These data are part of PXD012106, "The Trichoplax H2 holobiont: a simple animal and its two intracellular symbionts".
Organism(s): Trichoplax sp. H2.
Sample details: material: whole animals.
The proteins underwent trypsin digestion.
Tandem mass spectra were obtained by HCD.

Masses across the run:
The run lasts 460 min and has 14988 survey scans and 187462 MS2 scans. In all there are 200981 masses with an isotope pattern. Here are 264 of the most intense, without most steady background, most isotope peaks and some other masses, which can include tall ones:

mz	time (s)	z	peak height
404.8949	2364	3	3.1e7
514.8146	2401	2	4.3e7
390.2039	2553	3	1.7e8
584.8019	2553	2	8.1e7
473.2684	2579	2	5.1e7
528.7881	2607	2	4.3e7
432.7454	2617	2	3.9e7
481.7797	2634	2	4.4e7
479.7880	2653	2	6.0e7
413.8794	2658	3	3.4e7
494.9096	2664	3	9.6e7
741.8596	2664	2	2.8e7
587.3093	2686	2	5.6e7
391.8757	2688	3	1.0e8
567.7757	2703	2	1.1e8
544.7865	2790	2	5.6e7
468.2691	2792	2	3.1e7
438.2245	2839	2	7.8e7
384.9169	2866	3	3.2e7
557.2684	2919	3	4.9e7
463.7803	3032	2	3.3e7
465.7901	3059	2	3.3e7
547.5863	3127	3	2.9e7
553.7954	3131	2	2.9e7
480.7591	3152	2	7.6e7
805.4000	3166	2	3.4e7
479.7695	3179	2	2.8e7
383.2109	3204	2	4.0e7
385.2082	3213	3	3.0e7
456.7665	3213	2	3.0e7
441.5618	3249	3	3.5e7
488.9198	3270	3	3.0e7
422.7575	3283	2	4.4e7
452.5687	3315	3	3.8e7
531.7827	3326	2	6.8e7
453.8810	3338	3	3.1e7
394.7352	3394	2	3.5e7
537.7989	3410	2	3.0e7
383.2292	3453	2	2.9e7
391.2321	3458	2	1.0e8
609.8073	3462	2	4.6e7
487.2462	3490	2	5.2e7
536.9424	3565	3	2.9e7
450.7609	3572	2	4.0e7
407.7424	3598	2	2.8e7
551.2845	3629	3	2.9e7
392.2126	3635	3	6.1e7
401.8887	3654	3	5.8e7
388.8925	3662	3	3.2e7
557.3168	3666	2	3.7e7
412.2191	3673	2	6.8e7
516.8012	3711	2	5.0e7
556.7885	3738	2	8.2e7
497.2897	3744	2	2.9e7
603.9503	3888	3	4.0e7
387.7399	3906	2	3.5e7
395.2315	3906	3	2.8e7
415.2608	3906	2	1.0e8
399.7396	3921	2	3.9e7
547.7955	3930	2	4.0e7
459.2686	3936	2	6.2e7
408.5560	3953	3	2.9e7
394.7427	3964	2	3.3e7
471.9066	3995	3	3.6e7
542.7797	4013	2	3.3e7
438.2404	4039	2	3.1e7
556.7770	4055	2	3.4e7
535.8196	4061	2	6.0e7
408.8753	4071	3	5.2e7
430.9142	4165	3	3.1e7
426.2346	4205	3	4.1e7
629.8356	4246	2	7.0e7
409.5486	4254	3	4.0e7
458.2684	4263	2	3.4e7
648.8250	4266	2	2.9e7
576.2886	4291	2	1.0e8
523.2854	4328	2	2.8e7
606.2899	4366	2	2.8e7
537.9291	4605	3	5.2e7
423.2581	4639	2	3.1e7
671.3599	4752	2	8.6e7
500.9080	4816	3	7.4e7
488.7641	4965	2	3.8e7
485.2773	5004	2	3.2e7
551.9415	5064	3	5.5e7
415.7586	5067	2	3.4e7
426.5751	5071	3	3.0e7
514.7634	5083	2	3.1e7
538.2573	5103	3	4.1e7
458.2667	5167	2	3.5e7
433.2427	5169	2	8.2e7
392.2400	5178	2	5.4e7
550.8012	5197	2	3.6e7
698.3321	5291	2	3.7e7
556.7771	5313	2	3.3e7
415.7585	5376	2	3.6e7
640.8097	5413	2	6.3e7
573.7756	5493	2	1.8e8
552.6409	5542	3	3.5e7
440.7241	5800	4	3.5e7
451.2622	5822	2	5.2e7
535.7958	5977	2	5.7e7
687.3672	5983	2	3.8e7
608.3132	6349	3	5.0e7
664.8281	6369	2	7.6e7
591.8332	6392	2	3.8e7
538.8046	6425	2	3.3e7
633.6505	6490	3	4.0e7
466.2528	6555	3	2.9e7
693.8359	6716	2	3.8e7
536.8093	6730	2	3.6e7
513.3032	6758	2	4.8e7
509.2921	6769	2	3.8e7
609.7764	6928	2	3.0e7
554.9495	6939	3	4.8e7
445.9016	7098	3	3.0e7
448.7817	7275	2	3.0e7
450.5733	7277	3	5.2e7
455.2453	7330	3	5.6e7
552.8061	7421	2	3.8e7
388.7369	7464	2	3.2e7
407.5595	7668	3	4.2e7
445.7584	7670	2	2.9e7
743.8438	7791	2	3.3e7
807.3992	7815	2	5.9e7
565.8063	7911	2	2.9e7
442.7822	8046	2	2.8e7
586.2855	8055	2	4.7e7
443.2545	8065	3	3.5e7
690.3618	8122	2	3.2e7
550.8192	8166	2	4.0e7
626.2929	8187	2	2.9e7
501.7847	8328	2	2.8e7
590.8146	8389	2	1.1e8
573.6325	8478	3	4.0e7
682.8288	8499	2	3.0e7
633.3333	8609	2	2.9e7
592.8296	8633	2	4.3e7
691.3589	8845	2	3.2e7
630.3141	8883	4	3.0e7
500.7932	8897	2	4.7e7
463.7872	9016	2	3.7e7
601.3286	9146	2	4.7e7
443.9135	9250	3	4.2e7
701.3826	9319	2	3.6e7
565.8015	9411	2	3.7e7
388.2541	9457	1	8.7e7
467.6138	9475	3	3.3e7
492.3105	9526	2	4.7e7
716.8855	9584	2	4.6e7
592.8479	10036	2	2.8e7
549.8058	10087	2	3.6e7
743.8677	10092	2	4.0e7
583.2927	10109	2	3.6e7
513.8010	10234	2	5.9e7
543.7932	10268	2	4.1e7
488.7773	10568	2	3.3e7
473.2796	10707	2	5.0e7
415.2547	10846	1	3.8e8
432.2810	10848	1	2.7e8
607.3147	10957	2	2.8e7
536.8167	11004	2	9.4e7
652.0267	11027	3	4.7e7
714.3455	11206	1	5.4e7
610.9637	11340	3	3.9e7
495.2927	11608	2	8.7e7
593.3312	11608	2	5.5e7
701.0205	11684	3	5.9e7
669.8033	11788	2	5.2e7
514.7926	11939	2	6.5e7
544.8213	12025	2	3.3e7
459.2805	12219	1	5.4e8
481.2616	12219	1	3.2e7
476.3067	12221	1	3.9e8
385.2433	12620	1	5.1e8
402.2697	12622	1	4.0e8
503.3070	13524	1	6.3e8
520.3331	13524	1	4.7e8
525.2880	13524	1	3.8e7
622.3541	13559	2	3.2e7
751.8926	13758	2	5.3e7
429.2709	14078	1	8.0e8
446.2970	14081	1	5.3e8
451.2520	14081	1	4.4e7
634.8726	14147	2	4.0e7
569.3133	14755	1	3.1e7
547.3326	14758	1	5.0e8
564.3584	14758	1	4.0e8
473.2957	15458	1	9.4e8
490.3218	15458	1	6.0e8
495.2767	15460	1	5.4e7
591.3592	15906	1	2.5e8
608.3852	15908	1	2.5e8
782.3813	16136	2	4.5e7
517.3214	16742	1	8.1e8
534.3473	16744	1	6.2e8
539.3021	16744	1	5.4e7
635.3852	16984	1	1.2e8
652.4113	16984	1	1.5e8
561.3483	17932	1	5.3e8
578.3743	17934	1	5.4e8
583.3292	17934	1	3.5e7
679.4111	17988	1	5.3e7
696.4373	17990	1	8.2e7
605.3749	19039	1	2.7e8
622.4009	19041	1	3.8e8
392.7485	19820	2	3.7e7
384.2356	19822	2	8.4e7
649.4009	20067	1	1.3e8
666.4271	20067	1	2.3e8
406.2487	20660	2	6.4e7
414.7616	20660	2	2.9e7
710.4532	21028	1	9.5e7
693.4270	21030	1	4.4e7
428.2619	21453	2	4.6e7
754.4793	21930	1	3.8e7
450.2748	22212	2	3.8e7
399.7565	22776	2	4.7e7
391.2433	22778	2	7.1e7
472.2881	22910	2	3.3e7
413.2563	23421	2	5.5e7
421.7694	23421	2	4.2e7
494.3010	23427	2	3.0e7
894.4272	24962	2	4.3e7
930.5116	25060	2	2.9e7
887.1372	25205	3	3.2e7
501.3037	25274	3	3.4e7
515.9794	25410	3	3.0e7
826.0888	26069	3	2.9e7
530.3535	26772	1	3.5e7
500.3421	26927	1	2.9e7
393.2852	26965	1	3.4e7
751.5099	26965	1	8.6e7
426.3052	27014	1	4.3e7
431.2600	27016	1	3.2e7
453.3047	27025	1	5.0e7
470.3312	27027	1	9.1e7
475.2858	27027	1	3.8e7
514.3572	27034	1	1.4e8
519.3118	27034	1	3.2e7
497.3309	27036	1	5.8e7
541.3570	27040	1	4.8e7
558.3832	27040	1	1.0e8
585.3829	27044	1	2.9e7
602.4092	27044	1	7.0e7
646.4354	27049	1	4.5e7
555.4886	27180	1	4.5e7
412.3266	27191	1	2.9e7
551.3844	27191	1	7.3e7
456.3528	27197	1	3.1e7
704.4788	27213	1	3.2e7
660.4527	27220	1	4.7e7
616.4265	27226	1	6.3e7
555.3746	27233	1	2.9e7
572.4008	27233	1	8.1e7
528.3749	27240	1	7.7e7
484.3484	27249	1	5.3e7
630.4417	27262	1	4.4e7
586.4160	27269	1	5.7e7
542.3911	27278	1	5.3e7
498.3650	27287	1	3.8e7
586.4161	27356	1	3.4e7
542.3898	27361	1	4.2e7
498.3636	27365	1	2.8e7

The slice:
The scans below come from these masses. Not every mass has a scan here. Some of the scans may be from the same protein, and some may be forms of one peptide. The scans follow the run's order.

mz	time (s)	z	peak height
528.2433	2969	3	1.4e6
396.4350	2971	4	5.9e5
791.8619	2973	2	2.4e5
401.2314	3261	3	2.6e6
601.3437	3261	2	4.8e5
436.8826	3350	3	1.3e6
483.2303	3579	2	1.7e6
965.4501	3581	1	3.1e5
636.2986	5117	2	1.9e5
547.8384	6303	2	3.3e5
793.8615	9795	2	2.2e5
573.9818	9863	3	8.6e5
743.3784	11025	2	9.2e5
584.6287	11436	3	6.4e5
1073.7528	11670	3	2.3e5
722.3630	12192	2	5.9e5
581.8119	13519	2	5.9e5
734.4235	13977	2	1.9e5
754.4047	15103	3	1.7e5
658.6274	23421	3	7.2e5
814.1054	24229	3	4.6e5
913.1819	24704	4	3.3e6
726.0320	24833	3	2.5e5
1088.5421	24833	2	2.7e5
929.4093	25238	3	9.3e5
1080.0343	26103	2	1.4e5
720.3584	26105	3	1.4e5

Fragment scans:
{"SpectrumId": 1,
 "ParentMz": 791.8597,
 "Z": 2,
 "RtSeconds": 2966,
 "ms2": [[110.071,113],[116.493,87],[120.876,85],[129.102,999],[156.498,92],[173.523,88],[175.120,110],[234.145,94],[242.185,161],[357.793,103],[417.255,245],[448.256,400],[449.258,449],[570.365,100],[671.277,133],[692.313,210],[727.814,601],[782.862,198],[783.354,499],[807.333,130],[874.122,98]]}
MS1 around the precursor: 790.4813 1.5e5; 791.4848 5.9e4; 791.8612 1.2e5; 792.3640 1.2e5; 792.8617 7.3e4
Assigned peaks:
129.10 → y1-H2O
727.81 → y11++
783.35 → precursor-NH3++
417.26 → y3
692.31 → y5
782.86 → precursor-H2O++
242.19 → b2
671.28 → y10++
807.33 → y6
Top hit: KLEEFEDC[Carbamidomethyl]DRNK
Reliability: fairly confident, 90%
Protein: Proteasome subunit alpha type (TRIADDRAFT_33023, B3SC20, Trichoplax adhaerens)

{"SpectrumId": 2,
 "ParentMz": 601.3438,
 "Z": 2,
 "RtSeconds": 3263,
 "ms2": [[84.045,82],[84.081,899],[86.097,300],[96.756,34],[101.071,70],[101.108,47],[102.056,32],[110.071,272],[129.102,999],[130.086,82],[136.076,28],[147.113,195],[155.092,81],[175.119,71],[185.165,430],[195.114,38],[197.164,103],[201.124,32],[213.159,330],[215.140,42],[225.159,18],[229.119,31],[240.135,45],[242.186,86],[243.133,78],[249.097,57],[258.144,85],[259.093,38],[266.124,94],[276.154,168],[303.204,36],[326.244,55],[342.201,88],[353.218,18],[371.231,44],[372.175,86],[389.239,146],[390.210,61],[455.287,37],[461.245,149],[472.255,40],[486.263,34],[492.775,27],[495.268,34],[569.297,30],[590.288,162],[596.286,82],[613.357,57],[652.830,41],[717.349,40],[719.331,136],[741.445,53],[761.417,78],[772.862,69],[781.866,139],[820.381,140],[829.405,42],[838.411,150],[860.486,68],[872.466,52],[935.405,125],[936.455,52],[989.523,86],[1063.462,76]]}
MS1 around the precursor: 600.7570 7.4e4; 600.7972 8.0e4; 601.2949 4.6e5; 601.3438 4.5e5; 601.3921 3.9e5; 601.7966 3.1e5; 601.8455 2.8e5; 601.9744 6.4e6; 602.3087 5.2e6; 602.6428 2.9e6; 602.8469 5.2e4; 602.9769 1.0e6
Assigned peaks:
129.10 → y1-H2O
84.08 → imm(K-NH3)
185.17 → a2
213.16 → b2
86.10 → imm(L/I)
147.11 → y1
342.20 → b3
989.52 → y9
130.09 → y1-NH3
84.05 → imm(E-H2O)
761.42 → y7
860.49 → y8
101.11 → imm(K)
303.20 → y3
486.26 → y9-H2O++
495.27 → y9++
102.06 → imm(E)
Top hit: LVEVTNKDGVK
Reliability: confident, 99%
Protein: Prolyl 4-hydroxylase alpha subunit Fe(2+) 2OG dioxygenase domain-containing protein (TRIADDRAFT_64016, B3RZK4, Trichoplax adhaerens)
Probable co-eluting peptide: KLEELKQDTEEANTR/3 at m/z 601.97, with y1 175.12, b2 242.19, b3 371.23, y3 390.21, y4 461.25, y5 590.29, b5 613.36, y6 719.33, y7 820.38, y8 935.41, y9 1063.46

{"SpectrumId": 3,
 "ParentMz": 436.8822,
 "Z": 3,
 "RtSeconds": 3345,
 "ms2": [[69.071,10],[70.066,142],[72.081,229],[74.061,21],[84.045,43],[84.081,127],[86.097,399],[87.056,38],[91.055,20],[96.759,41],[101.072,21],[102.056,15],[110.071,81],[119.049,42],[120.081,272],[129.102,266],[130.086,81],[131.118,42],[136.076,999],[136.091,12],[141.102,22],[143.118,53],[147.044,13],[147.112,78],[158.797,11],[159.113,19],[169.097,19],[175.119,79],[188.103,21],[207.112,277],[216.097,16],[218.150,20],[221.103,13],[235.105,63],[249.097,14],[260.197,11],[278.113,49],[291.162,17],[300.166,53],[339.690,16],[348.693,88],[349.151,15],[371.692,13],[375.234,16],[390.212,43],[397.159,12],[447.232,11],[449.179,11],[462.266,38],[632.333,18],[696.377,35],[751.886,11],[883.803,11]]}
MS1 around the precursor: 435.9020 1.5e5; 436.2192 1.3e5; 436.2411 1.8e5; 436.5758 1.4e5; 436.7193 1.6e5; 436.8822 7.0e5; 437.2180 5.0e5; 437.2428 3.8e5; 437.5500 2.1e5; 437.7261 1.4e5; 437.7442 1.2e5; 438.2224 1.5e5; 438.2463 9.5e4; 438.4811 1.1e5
Assigned peaks:
136.08 → imm(Y)
207.11 → a2
72.08 → imm(V)
70.07 → imm(P)
348.69 → y6++
110.07 → imm(H)
175.12 → y1
235.11 → b2
300.17 → y5++
278.11 → internal YN
390.21 → y7-H2O++
87.06 → imm(N)
462.27 → y4
696.38 → y6
74.06 → imm(T)
188.10 → internal NT-CO
291.16 → y5-H2O++
339.69 → y6-H2O++
375.23 → y3
216.10 → internal NT
349.15 → internal AYN
447.23 → y8-H2O++
Top hit: YAYNTPHSVTR
Reliability: leaning, 75%
Alternatives: anything else, doubtful, 25%
Protein: Proteasome subunit alpha type (TRIADDRAFT_33023, B3SC20, Trichoplax adhaerens), if the peptide is right

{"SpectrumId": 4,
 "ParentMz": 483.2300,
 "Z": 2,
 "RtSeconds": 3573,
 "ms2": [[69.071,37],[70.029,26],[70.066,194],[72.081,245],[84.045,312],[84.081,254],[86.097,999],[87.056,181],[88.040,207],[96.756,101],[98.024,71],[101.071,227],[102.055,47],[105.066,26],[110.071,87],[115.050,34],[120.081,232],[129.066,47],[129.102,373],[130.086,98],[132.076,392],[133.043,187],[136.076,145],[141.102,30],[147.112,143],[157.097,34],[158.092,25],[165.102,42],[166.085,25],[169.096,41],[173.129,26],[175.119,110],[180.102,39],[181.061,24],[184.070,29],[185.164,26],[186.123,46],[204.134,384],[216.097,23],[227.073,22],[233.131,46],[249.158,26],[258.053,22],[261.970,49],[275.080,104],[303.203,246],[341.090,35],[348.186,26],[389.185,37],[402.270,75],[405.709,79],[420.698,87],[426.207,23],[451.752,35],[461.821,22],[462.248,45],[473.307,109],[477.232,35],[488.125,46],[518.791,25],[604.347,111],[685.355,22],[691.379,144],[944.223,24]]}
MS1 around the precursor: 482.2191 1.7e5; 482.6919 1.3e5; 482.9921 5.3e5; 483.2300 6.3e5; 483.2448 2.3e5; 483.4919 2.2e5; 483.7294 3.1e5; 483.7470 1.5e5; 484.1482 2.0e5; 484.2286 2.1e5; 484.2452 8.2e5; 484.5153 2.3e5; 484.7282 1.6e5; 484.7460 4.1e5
Assigned peaks:
204.13 → y2
129.10 → y1-H2O
84.08 → imm(K-NH3)
303.20 → y3
72.08 → imm(V)
133.04 → imm(C(cam))
87.06 → a1
691.38 → y7
147.11 → y1
604.35 → y6
473.31 → y5
275.08 → b2
130.09 → y1-NH3
402.27 → y4
186.12 → y2-H2O
389.19 → internal SMAV
426.21 → y8++
258.05 → b2-NH3
Top hit: NC[Carbamidomethyl]SMAVVGK
Reliability: confident, 99%
Protein: Proteasome subunit alpha type (TRIADDRAFT_33023, B3SC20, Trichoplax adhaerens)

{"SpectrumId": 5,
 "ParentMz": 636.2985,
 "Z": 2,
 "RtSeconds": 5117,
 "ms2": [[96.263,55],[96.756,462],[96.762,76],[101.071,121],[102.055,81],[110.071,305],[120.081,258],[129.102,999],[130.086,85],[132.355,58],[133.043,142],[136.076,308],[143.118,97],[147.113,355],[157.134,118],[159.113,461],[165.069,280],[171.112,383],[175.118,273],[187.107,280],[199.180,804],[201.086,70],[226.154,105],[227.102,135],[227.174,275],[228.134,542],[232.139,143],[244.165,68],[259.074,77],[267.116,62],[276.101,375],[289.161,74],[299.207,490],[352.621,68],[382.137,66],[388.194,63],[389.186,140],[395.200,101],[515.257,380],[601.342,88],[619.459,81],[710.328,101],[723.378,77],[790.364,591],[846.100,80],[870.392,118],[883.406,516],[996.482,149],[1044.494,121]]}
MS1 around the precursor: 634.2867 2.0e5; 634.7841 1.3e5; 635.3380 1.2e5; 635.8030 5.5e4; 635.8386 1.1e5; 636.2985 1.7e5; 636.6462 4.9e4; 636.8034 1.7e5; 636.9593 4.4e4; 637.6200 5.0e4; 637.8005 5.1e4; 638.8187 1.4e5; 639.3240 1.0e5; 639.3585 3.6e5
Assigned peaks:
883.41 → y7
276.10 → b2
136.08 → imm(Y)
175.12 → y1
996.48 → y8
232.14 → y2
133.04 → imm(C(cam))
389.19 → b3
101.07 → imm(Q)
395.20 → y3
259.07 → b2-NH3
723.38 → y6
Top hit: M[Oxidation]QIC[Carbamidomethyl]TQVYGR
Reliability: confident, 99%
Protein: Proteasome subunit alpha type (TRIADDRAFT_33023, B3SC20, Trichoplax adhaerens)

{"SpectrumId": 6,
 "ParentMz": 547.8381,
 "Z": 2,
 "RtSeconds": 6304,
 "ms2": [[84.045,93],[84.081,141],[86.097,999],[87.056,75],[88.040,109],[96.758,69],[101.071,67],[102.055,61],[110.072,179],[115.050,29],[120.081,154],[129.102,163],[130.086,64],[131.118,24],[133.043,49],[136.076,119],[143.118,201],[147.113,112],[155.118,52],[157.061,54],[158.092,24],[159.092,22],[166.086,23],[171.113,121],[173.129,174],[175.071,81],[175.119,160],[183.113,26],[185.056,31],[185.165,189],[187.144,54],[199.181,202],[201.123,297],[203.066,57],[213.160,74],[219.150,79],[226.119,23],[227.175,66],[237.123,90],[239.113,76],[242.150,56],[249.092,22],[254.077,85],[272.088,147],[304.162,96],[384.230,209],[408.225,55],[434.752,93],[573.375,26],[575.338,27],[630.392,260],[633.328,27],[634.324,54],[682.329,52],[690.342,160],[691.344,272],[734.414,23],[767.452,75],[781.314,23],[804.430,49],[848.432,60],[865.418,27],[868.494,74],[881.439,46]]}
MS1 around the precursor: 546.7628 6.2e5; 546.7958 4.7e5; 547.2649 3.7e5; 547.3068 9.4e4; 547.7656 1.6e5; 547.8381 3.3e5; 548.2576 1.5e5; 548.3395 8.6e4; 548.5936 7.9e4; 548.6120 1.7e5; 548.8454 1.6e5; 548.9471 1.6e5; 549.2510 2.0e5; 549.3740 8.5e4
Assigned peaks:
86.10 → imm(L/I)
630.39 → y6
384.23 → y7++
199.18 → a2
110.07 → imm(H)
175.12 → y1
434.75 → y8++
767.45 → y7
868.49 → y8
227.18 → b2
573.38 → y5
158.09 → y1-NH3
Top hit: LITHGLTALR
Reliability: confident, 99%
Protein: Proteasome subunit alpha type (TRIADDRAFT_33023, B3SC20, Trichoplax adhaerens)

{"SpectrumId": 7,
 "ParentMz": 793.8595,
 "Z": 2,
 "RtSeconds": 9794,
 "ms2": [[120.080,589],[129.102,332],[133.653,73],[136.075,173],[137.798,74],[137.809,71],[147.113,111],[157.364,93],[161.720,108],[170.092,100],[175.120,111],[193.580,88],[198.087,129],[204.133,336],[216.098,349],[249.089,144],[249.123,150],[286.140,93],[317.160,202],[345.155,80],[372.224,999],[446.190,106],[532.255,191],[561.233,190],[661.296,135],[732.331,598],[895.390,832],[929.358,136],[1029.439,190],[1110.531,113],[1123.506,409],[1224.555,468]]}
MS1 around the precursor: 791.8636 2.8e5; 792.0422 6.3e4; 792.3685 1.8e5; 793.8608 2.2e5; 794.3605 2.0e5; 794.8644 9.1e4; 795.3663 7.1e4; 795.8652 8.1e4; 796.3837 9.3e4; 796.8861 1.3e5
Assigned peaks:
372.22 → y4
895.39 → y8
732.33 → y7
120.08 → imm(F)
1224.56 → y11
1123.51 → y10
216.10 → b3
204.13 → y2
129.10 → y1-H2O
532.26 → y5
561.23 → b6-H2O
136.08 → imm(Y)
249.12 → internal TF
661.30 → y6
198.09 → b3-H2O
147.11 → y1
345.16 → b4-H2O
Top hit: GGTFTDIYAEC[Carbamidomethyl]PAGK
Reliability: confident, 99%
Protein: 5-oxoprolinase (TRIADDRAFT_30232, B3S6Q0, Trichoplax adhaerens)

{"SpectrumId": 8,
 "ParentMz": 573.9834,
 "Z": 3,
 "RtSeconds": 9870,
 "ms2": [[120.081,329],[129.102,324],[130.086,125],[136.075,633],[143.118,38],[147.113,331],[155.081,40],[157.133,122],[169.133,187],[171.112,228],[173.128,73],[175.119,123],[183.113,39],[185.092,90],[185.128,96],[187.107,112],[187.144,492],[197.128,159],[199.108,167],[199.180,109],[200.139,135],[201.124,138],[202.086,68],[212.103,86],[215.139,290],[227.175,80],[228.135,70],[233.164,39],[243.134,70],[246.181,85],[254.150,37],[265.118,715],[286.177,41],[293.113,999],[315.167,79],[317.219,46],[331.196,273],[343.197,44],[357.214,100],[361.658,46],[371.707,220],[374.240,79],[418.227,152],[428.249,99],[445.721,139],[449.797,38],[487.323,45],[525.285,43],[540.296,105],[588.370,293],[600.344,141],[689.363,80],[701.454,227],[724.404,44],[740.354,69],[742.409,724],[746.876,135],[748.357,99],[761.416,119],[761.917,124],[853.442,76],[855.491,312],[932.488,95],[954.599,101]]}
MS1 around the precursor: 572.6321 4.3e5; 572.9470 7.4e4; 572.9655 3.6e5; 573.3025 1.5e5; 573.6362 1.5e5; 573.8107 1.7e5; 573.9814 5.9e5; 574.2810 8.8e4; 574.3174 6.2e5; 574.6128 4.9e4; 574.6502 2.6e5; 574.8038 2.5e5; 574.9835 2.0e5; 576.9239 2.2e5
Assigned peaks:
147.11 → y1
129.10 → y1-H2O
588.37 → y5
171.11 → a2
701.45 → y6
199.11 → b2
130.09 → y1-NH3
761.92 → y14++ M+1
761.42 → y14++
540.30 → y15+++
954.60 → y9
357.21 → y3-NH3
246.18 → y2
374.24 → y3
487.32 → y4
286.18 → y5-NH3++
Top hit: TPSVDHEGPVITLQVK
Reliability: confident, 99%
Protein: Prolyl 4-hydroxylase alpha subunit Fe(2+) 2OG dioxygenase domain-containing protein (TRIADDRAFT_64016, B3RZK4, Trichoplax adhaerens)
Probable co-eluting peptide: YELPNLSPSK/2 at m/z 574.30, with b2 293.11, y3 331.20, y4 418.23, y7 742.41, y8 855.49

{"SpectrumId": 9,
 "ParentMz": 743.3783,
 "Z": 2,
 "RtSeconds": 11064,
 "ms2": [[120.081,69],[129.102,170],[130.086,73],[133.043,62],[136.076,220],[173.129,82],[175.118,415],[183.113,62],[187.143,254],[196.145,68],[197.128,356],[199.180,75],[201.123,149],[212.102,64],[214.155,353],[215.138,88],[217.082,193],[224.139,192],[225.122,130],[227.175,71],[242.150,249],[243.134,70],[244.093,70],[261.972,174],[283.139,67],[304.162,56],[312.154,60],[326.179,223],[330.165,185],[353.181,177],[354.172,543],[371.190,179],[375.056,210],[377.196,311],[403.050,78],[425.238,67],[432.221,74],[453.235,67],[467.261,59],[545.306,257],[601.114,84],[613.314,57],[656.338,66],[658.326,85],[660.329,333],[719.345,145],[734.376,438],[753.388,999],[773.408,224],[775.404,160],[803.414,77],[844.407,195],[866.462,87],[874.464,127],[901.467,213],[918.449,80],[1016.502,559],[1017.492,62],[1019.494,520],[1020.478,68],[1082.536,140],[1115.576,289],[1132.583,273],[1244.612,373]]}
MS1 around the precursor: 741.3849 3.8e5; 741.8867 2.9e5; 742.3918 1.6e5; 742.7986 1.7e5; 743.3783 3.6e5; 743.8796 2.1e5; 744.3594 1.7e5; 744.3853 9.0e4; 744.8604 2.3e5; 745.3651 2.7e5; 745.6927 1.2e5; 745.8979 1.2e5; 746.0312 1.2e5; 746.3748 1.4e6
Assigned peaks:
354.17 → b5
1019.49 → y9
734.38 → precursor-H2O++
175.12 → y1
1132.58 → y10
326.18 → a5
330.17 → internal ITD
918.45 → y8
803.41 → y7
283.14 → b4
212.10 → b3
133.04 → imm(C(cam))
312.15 → internal ITD-H2O
467.26 → b6
Top hit: GGPAAITDANLC[Carbamidomethyl]LGR
Reliability: confident, 99%
Protein: 5-oxoprolinase (TRIADDRAFT_30232, B3S6Q0, Trichoplax adhaerens)

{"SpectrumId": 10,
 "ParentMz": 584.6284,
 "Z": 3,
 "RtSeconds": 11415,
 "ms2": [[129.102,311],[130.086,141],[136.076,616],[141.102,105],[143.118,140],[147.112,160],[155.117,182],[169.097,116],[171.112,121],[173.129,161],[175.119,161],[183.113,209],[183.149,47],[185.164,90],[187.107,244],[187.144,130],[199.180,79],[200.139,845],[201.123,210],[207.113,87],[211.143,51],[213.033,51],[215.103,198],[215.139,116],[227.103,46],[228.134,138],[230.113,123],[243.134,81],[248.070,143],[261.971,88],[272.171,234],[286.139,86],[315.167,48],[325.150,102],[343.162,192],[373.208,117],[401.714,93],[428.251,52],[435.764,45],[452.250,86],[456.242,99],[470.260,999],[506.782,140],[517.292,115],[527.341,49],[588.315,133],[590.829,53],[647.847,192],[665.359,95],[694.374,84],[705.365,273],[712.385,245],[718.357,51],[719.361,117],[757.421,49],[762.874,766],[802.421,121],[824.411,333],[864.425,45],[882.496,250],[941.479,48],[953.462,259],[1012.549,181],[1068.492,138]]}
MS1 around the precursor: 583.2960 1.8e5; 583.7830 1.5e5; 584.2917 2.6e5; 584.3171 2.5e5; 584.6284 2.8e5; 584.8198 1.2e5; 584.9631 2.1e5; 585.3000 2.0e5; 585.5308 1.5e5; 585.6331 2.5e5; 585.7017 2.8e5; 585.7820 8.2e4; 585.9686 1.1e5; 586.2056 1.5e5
Assigned peaks:
200.14 → a2
762.87 → y12++
136.08 → imm(Y)
705.37 → y11++
272.17 → y2
343.16 → b3
647.85 → y10++
175.12 → y1
228.13 → b2
517.29 → y8++
325.15 → b3-H2O
590.83 → y9++
527.34 → y4
315.17 → a3
435.76 → y7++
Top hit: NIDDNFYITEVRPR
Reliability: confident, 99%
Protein: Prolyl 4-hydroxylase alpha subunit Fe(2+) 2OG dioxygenase domain-containing protein (TRIADDRAFT_64016, B3RZK4, Trichoplax adhaerens)

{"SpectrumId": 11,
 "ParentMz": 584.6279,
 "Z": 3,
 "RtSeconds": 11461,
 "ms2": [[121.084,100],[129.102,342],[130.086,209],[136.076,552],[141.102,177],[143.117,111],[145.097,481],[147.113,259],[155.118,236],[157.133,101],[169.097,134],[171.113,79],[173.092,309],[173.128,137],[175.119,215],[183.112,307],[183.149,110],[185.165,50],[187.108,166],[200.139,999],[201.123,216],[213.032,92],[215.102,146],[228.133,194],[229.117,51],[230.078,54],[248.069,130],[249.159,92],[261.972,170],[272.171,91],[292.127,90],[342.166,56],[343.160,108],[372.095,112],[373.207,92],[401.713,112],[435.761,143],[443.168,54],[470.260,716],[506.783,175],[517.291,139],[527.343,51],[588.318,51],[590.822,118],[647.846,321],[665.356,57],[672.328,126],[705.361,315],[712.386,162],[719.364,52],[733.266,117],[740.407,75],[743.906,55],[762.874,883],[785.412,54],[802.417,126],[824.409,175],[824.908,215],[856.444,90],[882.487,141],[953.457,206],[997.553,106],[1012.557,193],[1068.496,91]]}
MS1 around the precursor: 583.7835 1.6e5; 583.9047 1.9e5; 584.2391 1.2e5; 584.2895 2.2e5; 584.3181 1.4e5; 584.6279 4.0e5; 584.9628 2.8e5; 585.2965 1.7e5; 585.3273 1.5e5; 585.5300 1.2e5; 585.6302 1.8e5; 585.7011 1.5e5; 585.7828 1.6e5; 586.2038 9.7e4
The same precursor as scan 10. The peaks in common include scan 10's y2, y4, y7++, y8++, y9++, y10++, y11++ and y12++.
Assigned peaks:
200.14 → a2
762.87 → y12++
136.08 → imm(Y)
647.85 → y10++
705.36 → y11++
175.12 → y1
228.13 → b2
435.76 → y7++
517.29 → y8++
590.82 → y9++
343.16 → b3
272.17 → y2
740.41 → y6-NH3
527.34 → y4
Top hit: NIDDNFYITEVRPR
Reliability: confident, 99%
Protein: Prolyl 4-hydroxylase alpha subunit Fe(2+) 2OG dioxygenase domain-containing protein (TRIADDRAFT_64016, B3RZK4, Trichoplax adhaerens)

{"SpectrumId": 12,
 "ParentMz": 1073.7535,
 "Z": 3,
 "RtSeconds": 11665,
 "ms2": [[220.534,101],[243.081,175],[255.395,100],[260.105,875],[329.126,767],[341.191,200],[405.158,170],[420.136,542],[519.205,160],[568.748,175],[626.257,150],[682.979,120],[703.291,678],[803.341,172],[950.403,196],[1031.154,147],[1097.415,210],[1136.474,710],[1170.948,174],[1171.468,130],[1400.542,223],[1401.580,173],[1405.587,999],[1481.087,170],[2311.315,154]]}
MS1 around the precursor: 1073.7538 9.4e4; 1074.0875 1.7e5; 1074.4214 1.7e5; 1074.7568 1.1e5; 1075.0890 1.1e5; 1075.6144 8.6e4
Assigned peaks:
1405.59 → y13
260.11 → b2
329.13 → internal AC[Carbamidomethyl]P
1136.47 → y10
703.29 → y13++
420.14 → b3
1400.54 → y25++
1097.42 → y20++
341.19 → y3
950.40 → y8
568.75 → y10++
1170.95 → y21++
803.34 → y7
405.16 → internal C[Carbamidomethyl]PF
626.26 → y11++
Top hit: VC[Carbamidomethyl]C[Carbamidomethyl]PFNTFGPDC[Carbamidomethyl]QAC[Carbamidomethyl]PGN[Deamidated]GEFSC[Carbamidomethyl]SQHGK
Reliability: fairly confident, 90%
Protein: EGF-like domain-containing protein (TRIADDRAFT_61862, B3SC70, Trichoplax adhaerens)

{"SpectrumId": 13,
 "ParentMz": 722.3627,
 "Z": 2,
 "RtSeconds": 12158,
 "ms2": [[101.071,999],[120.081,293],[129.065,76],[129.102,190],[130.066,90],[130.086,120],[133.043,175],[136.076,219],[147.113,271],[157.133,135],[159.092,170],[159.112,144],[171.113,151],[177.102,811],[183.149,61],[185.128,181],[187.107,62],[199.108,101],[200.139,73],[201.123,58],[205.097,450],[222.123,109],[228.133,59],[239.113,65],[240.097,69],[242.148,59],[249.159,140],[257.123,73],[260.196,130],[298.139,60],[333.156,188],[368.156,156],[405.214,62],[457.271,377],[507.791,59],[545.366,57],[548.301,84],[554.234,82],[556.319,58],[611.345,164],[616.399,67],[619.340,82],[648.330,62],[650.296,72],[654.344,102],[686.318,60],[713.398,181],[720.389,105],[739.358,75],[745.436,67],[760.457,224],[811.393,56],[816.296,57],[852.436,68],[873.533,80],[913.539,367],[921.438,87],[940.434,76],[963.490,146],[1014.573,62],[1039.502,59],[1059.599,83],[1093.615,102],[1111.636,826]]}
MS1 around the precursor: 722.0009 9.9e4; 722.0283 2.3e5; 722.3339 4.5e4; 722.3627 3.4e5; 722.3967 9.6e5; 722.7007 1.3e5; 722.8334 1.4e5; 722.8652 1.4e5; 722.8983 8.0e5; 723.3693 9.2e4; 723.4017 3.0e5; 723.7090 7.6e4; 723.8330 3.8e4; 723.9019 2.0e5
Assigned peaks:
101.07 → imm(Q)
147.11 → y1
136.08 → imm(Y)
129.10 → y1-H2O
249.16 → a2
130.09 → y1-NH3
940.43 → y8
405.21 → b3
648.33 → y6
1039.50 → y9
811.39 → y7
Top hit: LYQVEYAMEAVK
Reliability: fairly confident, 90%
Protein: Proteasome subunit alpha type (TRIADDRAFT_33023, B3SC20, Trichoplax adhaerens)

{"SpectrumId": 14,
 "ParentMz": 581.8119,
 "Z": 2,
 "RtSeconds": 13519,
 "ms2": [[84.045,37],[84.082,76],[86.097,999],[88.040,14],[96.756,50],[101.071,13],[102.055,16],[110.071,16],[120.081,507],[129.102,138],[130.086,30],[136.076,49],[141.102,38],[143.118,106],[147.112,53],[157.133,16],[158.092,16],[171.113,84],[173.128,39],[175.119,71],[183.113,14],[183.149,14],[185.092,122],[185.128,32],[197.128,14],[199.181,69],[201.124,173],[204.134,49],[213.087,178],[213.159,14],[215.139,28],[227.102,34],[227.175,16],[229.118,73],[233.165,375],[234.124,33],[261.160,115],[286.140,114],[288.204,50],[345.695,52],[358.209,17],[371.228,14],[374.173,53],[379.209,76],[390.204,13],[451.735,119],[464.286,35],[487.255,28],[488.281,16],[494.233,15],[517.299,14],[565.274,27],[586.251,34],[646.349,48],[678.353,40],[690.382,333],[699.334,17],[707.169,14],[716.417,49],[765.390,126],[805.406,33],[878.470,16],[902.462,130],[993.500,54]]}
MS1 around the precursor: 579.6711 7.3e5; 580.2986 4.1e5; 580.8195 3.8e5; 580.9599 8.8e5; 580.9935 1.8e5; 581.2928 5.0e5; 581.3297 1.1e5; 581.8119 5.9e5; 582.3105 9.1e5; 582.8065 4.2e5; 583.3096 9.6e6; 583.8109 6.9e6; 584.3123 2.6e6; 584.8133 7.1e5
Assigned peaks:
86.10 → imm(L/I)
120.08 → imm(F)
233.17 → a2
690.38 → y6
213.09 → internal PD
129.10 → y1-H2O
902.46 → y8
185.09 → internal PD-CO
451.74 → y8++
261.16 → b2
84.08 → imm(K-NH3)
147.11 → y1
374.17 → internal PEF
345.70 → y6++
204.13 → y2
84.05 → imm(E-H2O)
464.29 → y4
227.10 → internal PE
586.25 → internal PDPEF
805.41 → y7
130.09 → y1-NH3
487.26 → internal PEFI
358.21 → b3
699.33 → b6
102.06 → imm(E)
88.04 → imm(D)
390.20 → internal EFI
Top hit: IFPDPEFIGK
Reliability: confident, 99%
Protein: Prolyl 4-hydroxylase alpha subunit Fe(2+) 2OG dioxygenase domain-containing protein (TRIADDRAFT_64016, B3RZK4, Trichoplax adhaerens)
Probable co-eluting peptide: VADISLADFGR/2 at m/z 582.31, with b2 171.11, y1 175.12, b3 286.14, y3 379.21, y4 494.23, y5 565.27, y6 678.35, y7 765.39, y8 878.47, y9 993.50

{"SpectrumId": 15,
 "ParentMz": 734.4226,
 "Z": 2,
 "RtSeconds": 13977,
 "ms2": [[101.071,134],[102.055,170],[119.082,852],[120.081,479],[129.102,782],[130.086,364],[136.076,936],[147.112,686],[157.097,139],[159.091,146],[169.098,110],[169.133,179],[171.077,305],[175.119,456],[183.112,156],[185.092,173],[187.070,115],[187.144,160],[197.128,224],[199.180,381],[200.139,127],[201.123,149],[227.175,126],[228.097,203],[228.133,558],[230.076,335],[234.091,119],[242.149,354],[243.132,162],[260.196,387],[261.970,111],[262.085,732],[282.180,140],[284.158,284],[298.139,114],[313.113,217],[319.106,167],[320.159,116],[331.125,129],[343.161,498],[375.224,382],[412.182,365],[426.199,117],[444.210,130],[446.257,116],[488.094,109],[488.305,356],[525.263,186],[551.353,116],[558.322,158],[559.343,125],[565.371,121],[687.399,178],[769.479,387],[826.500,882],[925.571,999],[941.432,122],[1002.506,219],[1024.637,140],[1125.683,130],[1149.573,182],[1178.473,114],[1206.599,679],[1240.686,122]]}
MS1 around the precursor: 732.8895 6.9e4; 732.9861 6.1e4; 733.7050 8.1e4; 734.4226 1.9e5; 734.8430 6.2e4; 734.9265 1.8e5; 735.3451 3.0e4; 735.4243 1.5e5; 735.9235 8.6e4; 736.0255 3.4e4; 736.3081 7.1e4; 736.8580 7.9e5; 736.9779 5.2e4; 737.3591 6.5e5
Assigned peaks:
925.57 → y9
826.50 → y8
129.10 → y1-H2O
147.11 → y1
228.13 → b2
343.16 → b3
769.48 → y7
375.22 → y3
130.09 → y1-NH3
488.31 → y4
313.11 → internal NDT-H2O
525.26 → b5-H2O
1024.64 → y10
282.18 → internal PAI
444.21 → b4
1125.68 → y11
331.13 → internal NDT
200.14 → a2
426.20 → b4-H2O
Top hit: INDTVVGPAIIIDK
Reliability: confident, 98%
Protein: 5-oxoprolinase (TRIADDRAFT_30232, B3S6Q0, Trichoplax adhaerens)
Probable co-eluting peptide: TC[Carbamidomethyl]GFDAEGALADLK/2 at m/z 734.34, with y2 260.20, b2 262.09, b3 319.11, y4 446.26, y5 559.34, y7 687.40, y10 1002.51, y11 1149.57, y12 1206.60

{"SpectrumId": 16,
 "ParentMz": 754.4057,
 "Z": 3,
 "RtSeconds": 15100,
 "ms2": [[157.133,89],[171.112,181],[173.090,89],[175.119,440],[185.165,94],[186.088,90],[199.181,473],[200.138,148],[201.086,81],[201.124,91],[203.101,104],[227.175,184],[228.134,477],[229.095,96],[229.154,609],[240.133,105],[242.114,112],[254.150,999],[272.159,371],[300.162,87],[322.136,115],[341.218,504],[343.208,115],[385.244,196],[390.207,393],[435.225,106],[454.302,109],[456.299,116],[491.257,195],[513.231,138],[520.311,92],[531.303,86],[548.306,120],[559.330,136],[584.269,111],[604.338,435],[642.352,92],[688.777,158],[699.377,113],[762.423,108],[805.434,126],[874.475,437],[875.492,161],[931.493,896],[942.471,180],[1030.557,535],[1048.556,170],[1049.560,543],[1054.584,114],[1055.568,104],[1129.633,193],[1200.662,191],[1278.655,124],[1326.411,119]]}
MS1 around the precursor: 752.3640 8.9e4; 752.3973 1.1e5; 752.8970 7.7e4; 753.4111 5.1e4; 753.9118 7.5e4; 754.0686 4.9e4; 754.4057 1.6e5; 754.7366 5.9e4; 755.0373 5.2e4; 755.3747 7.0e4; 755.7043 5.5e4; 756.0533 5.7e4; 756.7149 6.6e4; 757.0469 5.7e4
Assigned peaks:
254.15 → b3-H2O
931.49 → y9
1030.56 → y10
341.22 → internal AAVV
199.18 → internal IL-CO
175.12 → y1
874.48 → y8
604.34 → y5
390.21 → y3
272.16 → b3
385.24 → b4
491.26 → y4
1129.63 → y11
1200.66 → y12
227.18 → internal IL
171.11 → internal AV
513.23 → internal PTENA
548.31 → b5
343.21 → y6-H2O++
584.27 → internal PTENAA
520.31 → a5
186.09 → internal NA
Top hit: GTILYPTENAAVVGGNVLTSQR at M+1
Reliability: confident, 98%
Protein: 5-oxoprolinase (TRIADDRAFT_30232, B3S6Q0, Trichoplax adhaerens)

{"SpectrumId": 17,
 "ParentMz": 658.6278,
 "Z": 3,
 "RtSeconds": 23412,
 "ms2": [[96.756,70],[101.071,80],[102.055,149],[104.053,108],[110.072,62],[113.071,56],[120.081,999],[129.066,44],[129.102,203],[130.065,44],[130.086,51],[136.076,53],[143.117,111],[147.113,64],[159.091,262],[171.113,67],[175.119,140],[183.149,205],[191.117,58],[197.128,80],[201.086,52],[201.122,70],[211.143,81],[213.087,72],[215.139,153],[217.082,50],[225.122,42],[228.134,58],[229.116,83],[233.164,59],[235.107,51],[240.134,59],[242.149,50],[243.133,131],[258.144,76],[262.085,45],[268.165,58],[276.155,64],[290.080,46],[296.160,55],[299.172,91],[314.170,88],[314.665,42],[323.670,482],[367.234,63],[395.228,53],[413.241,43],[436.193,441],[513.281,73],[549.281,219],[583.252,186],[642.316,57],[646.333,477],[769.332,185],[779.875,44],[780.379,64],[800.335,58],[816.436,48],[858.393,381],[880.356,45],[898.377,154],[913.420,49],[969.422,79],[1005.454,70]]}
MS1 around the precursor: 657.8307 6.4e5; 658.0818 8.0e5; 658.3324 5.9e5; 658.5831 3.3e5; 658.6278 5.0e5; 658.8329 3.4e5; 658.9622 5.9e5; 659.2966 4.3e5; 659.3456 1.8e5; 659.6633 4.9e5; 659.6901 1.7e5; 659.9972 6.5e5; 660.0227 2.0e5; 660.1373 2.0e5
Assigned peaks:
120.08 → imm(F)
436.19 → y3
858.39 → b7
159.09 → imm(W)
129.10 → y1-H2O
583.25 → y4
769.33 → y5
898.38 → y6
102.06 → imm(E)
101.07 → imm(Q)
969.42 → y7
258.14 → y2-H2O
513.28 → b4
1005.45 → b8
147.11 → y1
276.16 → y2
191.12 → b3-NH3++
642.32 → b5
201.09 → internal AE
130.09 → y1-NH3
217.08 → internal TD
290.08 → internal C[Carbamidomethyl]E
262.09 → internal C[Carbamidomethyl]E-CO
880.36 → y6-H2O
Top hit: LRQDETDFAEWFC[Carbamidomethyl]EK
Reliability: confident, 99%
Protein: EGF-like domain-containing protein (TRIADDRAFT_61862, B3SC70, Trichoplax adhaerens)
Probable co-eluting peptide: ELAVQLGMLDPDEKDSAGLPLTC[Carbamidomethyl]R/4 at m/z 657.83, with y1 175.12, b2 243.13, b3 314.17, b4 413.24, y4 549.28, y5 646.33, y7 816.44

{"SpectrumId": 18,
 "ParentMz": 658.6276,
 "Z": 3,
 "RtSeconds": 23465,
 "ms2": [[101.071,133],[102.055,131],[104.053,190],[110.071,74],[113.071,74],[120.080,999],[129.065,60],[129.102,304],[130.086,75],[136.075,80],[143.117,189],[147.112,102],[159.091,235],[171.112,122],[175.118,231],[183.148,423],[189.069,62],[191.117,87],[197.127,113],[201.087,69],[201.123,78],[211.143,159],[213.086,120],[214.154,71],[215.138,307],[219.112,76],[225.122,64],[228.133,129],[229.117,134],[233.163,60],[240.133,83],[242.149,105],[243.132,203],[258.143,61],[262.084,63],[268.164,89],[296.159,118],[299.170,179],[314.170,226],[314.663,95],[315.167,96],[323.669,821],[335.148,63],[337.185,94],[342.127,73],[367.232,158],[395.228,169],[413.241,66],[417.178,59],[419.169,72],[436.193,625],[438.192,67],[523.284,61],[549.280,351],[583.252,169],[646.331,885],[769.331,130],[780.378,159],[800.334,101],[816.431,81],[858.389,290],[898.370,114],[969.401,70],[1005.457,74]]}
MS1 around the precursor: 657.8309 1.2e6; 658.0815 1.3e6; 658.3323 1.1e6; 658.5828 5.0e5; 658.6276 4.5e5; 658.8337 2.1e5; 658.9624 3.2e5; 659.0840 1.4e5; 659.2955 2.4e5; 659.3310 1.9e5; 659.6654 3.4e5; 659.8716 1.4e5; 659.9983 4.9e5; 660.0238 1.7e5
The same precursor as scan 17. Shared peaks include scan 17's b7, b8, y1, y4, y5, y6 and y7.
Assigned peaks:
120.08 → imm(F)
129.10 → y1-H2O
858.39 → b7
159.09 → imm(W)
583.25 → y4
101.07 → imm(Q)
102.06 → imm(E)
769.33 → y5
898.37 → y6
147.11 → y1
191.12 → b3-NH3++
130.09 → y1-NH3
1005.46 → b8
969.40 → y7
258.14 → y2-H2O
Top hit: LRQDETDFAEWFC[Carbamidomethyl]EK
Reliability: confident, 98%
Protein: EGF-like domain-containing protein (TRIADDRAFT_61862, B3SC70, Trichoplax adhaerens)
Probable co-eluting peptide: ELAVQLGMLDPDEKDSAGLPLTC[Carbamidomethyl]R/4 at m/z 657.83, with y1 175.12, b2 243.13, b3 314.17, y2 335.15, y3 436.19, y4 549.28, y5 646.33, y7 816.43

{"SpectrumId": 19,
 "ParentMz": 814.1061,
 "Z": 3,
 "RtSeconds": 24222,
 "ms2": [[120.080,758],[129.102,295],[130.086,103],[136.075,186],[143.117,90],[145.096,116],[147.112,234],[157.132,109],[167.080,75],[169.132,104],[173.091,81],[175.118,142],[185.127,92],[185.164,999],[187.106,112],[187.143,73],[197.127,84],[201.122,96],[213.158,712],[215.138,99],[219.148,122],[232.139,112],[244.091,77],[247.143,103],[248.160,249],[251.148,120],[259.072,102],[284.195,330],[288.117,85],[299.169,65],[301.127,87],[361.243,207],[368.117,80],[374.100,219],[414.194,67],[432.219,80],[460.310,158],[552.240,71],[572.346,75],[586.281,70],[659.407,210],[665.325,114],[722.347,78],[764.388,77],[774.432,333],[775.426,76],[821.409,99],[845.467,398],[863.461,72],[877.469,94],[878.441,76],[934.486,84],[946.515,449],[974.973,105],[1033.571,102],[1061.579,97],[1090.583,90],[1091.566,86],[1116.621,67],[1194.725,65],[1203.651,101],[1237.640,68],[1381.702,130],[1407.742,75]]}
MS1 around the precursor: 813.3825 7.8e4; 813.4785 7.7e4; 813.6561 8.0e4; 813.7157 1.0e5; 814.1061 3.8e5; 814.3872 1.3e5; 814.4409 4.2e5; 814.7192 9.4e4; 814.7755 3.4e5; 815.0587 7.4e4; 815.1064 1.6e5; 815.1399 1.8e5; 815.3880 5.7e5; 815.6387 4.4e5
Assigned peaks:
185.16 → a2
120.08 → imm(F)
213.16 → b2
946.52 → y9
845.47 → y8
774.43 → y7
284.20 → b3
129.10 → y1-H2O
248.16 → y2
147.11 → y1
659.41 → y6
361.24 → y3
460.31 → y4
1381.70 → b14
251.15 → internal HI
145.10 → internal TA-CO
157.13 → internal LA-CO
130.09 → y1-NH3
1033.57 → b10
1203.65 → y12
215.14 → internal LT
877.47 → b8
185.13 → internal LA
1090.58 → b11
288.12 → internal TAD
197.13 → internal LT-H2O
934.49 → b9
173.09 → internal TA
368.12 → internal DDH
764.39 → b7
1407.74 → y14
187.14 → internal LT-CO
1237.64 → b12
414.19 → internal DAQV
1116.62 → y11
299.17 → internal AQV
Top hit: VLAIDDHIGVGFSGLTADAQVLTK
Reliability: confident, 99%
Protein: Proteasome subunit alpha type (TRIADDRAFT_33023, B3SC20, Trichoplax adhaerens)

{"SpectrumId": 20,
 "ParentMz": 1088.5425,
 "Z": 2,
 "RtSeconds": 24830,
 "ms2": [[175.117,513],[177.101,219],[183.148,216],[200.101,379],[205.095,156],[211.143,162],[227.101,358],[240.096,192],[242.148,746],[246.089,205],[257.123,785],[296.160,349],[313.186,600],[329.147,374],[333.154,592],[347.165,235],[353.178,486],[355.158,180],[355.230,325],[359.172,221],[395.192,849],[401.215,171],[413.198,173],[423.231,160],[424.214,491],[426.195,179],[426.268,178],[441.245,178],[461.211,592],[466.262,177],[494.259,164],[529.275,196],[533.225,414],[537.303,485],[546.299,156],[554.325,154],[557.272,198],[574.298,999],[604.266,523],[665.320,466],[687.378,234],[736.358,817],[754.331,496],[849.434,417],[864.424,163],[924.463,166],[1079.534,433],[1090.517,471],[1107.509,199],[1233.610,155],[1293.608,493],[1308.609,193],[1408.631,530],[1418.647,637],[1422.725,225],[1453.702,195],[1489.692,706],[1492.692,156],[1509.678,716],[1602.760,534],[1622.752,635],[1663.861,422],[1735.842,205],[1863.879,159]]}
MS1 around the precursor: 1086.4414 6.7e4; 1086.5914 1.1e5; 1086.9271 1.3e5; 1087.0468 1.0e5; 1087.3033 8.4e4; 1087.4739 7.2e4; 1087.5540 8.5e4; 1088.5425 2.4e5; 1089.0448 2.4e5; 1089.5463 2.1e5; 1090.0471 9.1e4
Assigned peaks:
242.15 → internal LAG
1509.68 → y14
1622.75 → y15
313.19 → b3
1408.63 → y13
604.27 → y6
175.12 → y1
1293.61 → y12
424.21 → b4-NH3
537.30 → b5-NH3
1079.53 → precursor-H2O++
533.23 → y5
200.10 → b2
296.16 → b3-NH3
355.23 → internal LQL
347.17 → y3
1735.84 → y16
1107.51 → y10
426.27 → internal ALQL
441.25 → b4
864.42 → y8
423.23 → b4-H2O
1863.88 → y17
554.33 → b5
Top hit: QALQLLTDSVNEFLAGEGDR
Reliability: confident, 99%
Protein: 5-oxoprolinase (TRIADDRAFT_30232, B3S6Q0, Trichoplax adhaerens)

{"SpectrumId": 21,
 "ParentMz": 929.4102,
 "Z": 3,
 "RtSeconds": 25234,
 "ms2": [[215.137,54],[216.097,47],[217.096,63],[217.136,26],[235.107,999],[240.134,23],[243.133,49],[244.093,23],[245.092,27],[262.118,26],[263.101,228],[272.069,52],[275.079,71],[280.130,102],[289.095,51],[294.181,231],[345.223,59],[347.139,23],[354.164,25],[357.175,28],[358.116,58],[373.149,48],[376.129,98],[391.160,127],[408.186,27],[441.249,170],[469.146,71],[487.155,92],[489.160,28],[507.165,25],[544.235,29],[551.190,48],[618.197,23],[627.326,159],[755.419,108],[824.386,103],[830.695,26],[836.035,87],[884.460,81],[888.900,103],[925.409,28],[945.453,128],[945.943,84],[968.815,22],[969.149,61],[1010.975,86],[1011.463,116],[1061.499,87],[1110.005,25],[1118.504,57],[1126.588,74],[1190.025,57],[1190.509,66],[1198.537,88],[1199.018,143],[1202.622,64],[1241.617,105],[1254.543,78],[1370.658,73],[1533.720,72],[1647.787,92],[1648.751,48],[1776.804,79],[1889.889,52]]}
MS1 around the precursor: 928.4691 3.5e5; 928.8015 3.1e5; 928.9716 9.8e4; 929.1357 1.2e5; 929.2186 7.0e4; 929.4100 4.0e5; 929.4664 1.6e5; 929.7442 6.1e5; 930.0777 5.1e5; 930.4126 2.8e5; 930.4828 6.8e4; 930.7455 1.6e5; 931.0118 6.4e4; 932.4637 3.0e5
Assigned peaks:
235.11 → a2
294.18 → y2
263.10 → b2
441.25 → y3
627.33 → y4
945.45 → y14++
391.16 → b3
755.42 → y5
1241.62 → y9
888.90 → y13++
824.39 → y12++
376.13 → internal C[Carbamidomethyl]NT
1198.54 → y18++
1061.50 → y16++
1010.98 → y15++
884.46 → y6
1776.80 → y13
1126.59 → y8
1370.66 → y10
1533.72 → y11
275.08 → internal C[Carbamidomethyl]N
358.12 → internal C[Carbamidomethyl]NT-H2O
1118.50 → y17++
1190.03 → y18-NH3++
215.14 → internal LE-CO
1889.89 → y14
289.10 → internal QC[Carbamidomethyl]
243.13 → internal LE
373.15 → b3-H2O
551.19 → b4
216.10 → internal NT
357.18 → internal LEN
245.09 → b2-H2O
507.17 → internal C[Carbamidomethyl]NTM
1110.01 → y17-NH3++
347.14 → internal NTM
244.09 → internal EN
Top hit: DFQC[Carbamidomethyl]NTMLENYEDEIEKWFFK
Reliability: confident, 99%
Protein: EGF-like domain-containing protein (TRIADDRAFT_61862, B3SC70, Trichoplax adhaerens)

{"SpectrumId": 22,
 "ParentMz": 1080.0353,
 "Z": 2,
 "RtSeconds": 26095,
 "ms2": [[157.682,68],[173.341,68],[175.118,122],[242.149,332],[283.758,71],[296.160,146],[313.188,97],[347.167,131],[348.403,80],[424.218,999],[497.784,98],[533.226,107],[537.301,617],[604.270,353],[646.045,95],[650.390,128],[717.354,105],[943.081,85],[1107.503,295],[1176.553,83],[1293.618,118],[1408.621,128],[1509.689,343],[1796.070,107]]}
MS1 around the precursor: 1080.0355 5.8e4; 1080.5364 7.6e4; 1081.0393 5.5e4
Compared with scan 20, this peptide measures about 17.01 Da lighter. Recurring here: scan 20's y1, y3, y5, y6, y10, y12, y13 and y14. Shifted by that mass: scan 20's b5 to 537.30.
Assigned peaks:
424.22 → b4
537.30 → b5
604.27 → y6
1509.69 → y14
242.15 → internal LQ
1107.50 → y10
296.16 → b3
347.17 → y3
1408.62 → y13
650.39 → b6
175.12 → y1
1293.62 → y12
533.23 → y5
717.35 → y7
313.19 → internal ALQ
Top hit: [Gln->pyro-Glu]-QALQLLTDSVNEFLAGEGDR
Reliability: confident, 99%
Protein: 5-oxoprolinase (TRIADDRAFT_30232, B3S6Q0, Trichoplax adhaerens)

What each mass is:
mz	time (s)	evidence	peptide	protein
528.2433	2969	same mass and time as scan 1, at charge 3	KLEEFEDC[Carbamidomethyl]DRNK	Proteasome subunit alpha type (B3SC20)
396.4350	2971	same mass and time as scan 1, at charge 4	KLEEFEDC[Carbamidomethyl]DRNK	Proteasome subunit alpha type (B3SC20)
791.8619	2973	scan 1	KLEEFEDC[Carbamidomethyl]DRNK	Proteasome subunit alpha type (B3SC20)
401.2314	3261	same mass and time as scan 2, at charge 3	LVEVTNKDGVK	Prolyl 4-hydroxylase alpha subunit Fe(2+) 2OG dioxygenase domain-containing protein (B3RZK4)
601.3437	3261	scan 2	LVEVTNKDGVK	Prolyl 4-hydroxylase alpha subunit Fe(2+) 2OG dioxygenase domain-containing protein (B3RZK4)
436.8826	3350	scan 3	YAYNTPHSVTR (uncertain)	Proteasome subunit alpha type (B3SC20), if the peptide is right
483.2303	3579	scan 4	NC[Carbamidomethyl]SMAVVGK	Proteasome subunit alpha type (B3SC20)
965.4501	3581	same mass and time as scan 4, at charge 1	NC[Carbamidomethyl]SMAVVGK	Proteasome subunit alpha type (B3SC20)
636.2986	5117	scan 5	M[Oxidation]QIC[Carbamidomethyl]TQVYGR	Proteasome subunit alpha type (B3SC20)
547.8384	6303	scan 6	LITHGLTALR	Proteasome subunit alpha type (B3SC20)
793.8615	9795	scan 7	GGTFTDIYAEC[Carbamidomethyl]PAGK	5-oxoprolinase (B3S6Q0)
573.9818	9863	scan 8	TPSVDHEGPVITLQVK	Prolyl 4-hydroxylase alpha subunit Fe(2+) 2OG dioxygenase domain-containing protein (B3RZK4)
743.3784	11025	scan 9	GGPAAITDANLC[Carbamidomethyl]LGR	5-oxoprolinase (B3S6Q0)
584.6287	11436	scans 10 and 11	NIDDNFYITEVRPR	Prolyl 4-hydroxylase alpha subunit Fe(2+) 2OG dioxygenase domain-containing protein (B3RZK4)
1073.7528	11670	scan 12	VC[Carbamidomethyl]C[Carbamidomethyl]PFNTFGPDC[Carbamidomethyl]QAC[Carbamidomethyl]PGN[Deamidated]GEFSC[Carbamidomethyl]SQHGK	EGF-like domain-containing protein (B3SC70)
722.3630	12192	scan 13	LYQVEYAMEAVK	Proteasome subunit alpha type (B3SC20)
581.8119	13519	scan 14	IFPDPEFIGK	Prolyl 4-hydroxylase alpha subunit Fe(2+) 2OG dioxygenase domain-containing protein (B3RZK4)
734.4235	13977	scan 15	INDTVVGPAIIIDK	5-oxoprolinase (B3S6Q0)
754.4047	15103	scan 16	GTILYPTENAAVVGGNVLTSQR at M+1	5-oxoprolinase (B3S6Q0)
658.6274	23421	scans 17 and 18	LRQDETDFAEWFC[Carbamidomethyl]EK	EGF-like domain-containing protein (B3SC70)
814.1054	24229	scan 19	VLAIDDHIGVGFSGLTADAQVLTK	Proteasome subunit alpha type (B3SC20)
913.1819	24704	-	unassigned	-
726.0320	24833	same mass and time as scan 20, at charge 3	QALQLLTDSVNEFLAGEGDR	5-oxoprolinase (B3S6Q0)
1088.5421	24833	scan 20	QALQLLTDSVNEFLAGEGDR	5-oxoprolinase (B3S6Q0)
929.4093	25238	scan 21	DFQC[Carbamidomethyl]NTMLENYEDEIEKWFFK	EGF-like domain-containing protein (B3SC70)
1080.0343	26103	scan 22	[Gln->pyro-Glu]-QALQLLTDSVNEFLAGEGDR	5-oxoprolinase (B3S6Q0)
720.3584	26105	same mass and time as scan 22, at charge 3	[Gln->pyro-Glu]-QALQLLTDSVNEFLAGEGDR	5-oxoprolinase (B3S6Q0)

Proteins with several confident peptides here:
- Scans 1, 4, 5, 6, 13 and 19: 6 peptides of Proteasome subunit alpha type (TRIADDRAFT_33023, B3SC20, Trichoplax adhaerens). These scans cover residues 18-29, 62-85, 115-124, 174-195 and 207-215 of its 235 residues. Scan 3 may belong here too.
- Scans 2, 8, 10, 11 and 14: 4 peptides of Prolyl 4-hydroxylase alpha subunit Fe(2+) 2OG dioxygenase domain-containing protein (TRIADDRAFT_64016, B3RZK4, Trichoplax adhaerens). These scans cover residues 101-110, 213-228, 411-424 and 568-578 of its 623 residues.
- Scans 7, 9, 15, 16, 20 and 22: 5 peptides of 5-oxoprolinase (TRIADDRAFT_30232, B3S6Q0, Trichoplax adhaerens). These scans cover residues 13-27, 388-402, 427-446, 691-704 and 1071-1092 of its 1268 residues.
- Scans 12, 17, 18 and 21: 3 peptides of EGF-like domain-containing protein (TRIADDRAFT_61862, B3SC70, Trichoplax adhaerens). These scans cover residues 101-136 and 140-167 of its 281 residues.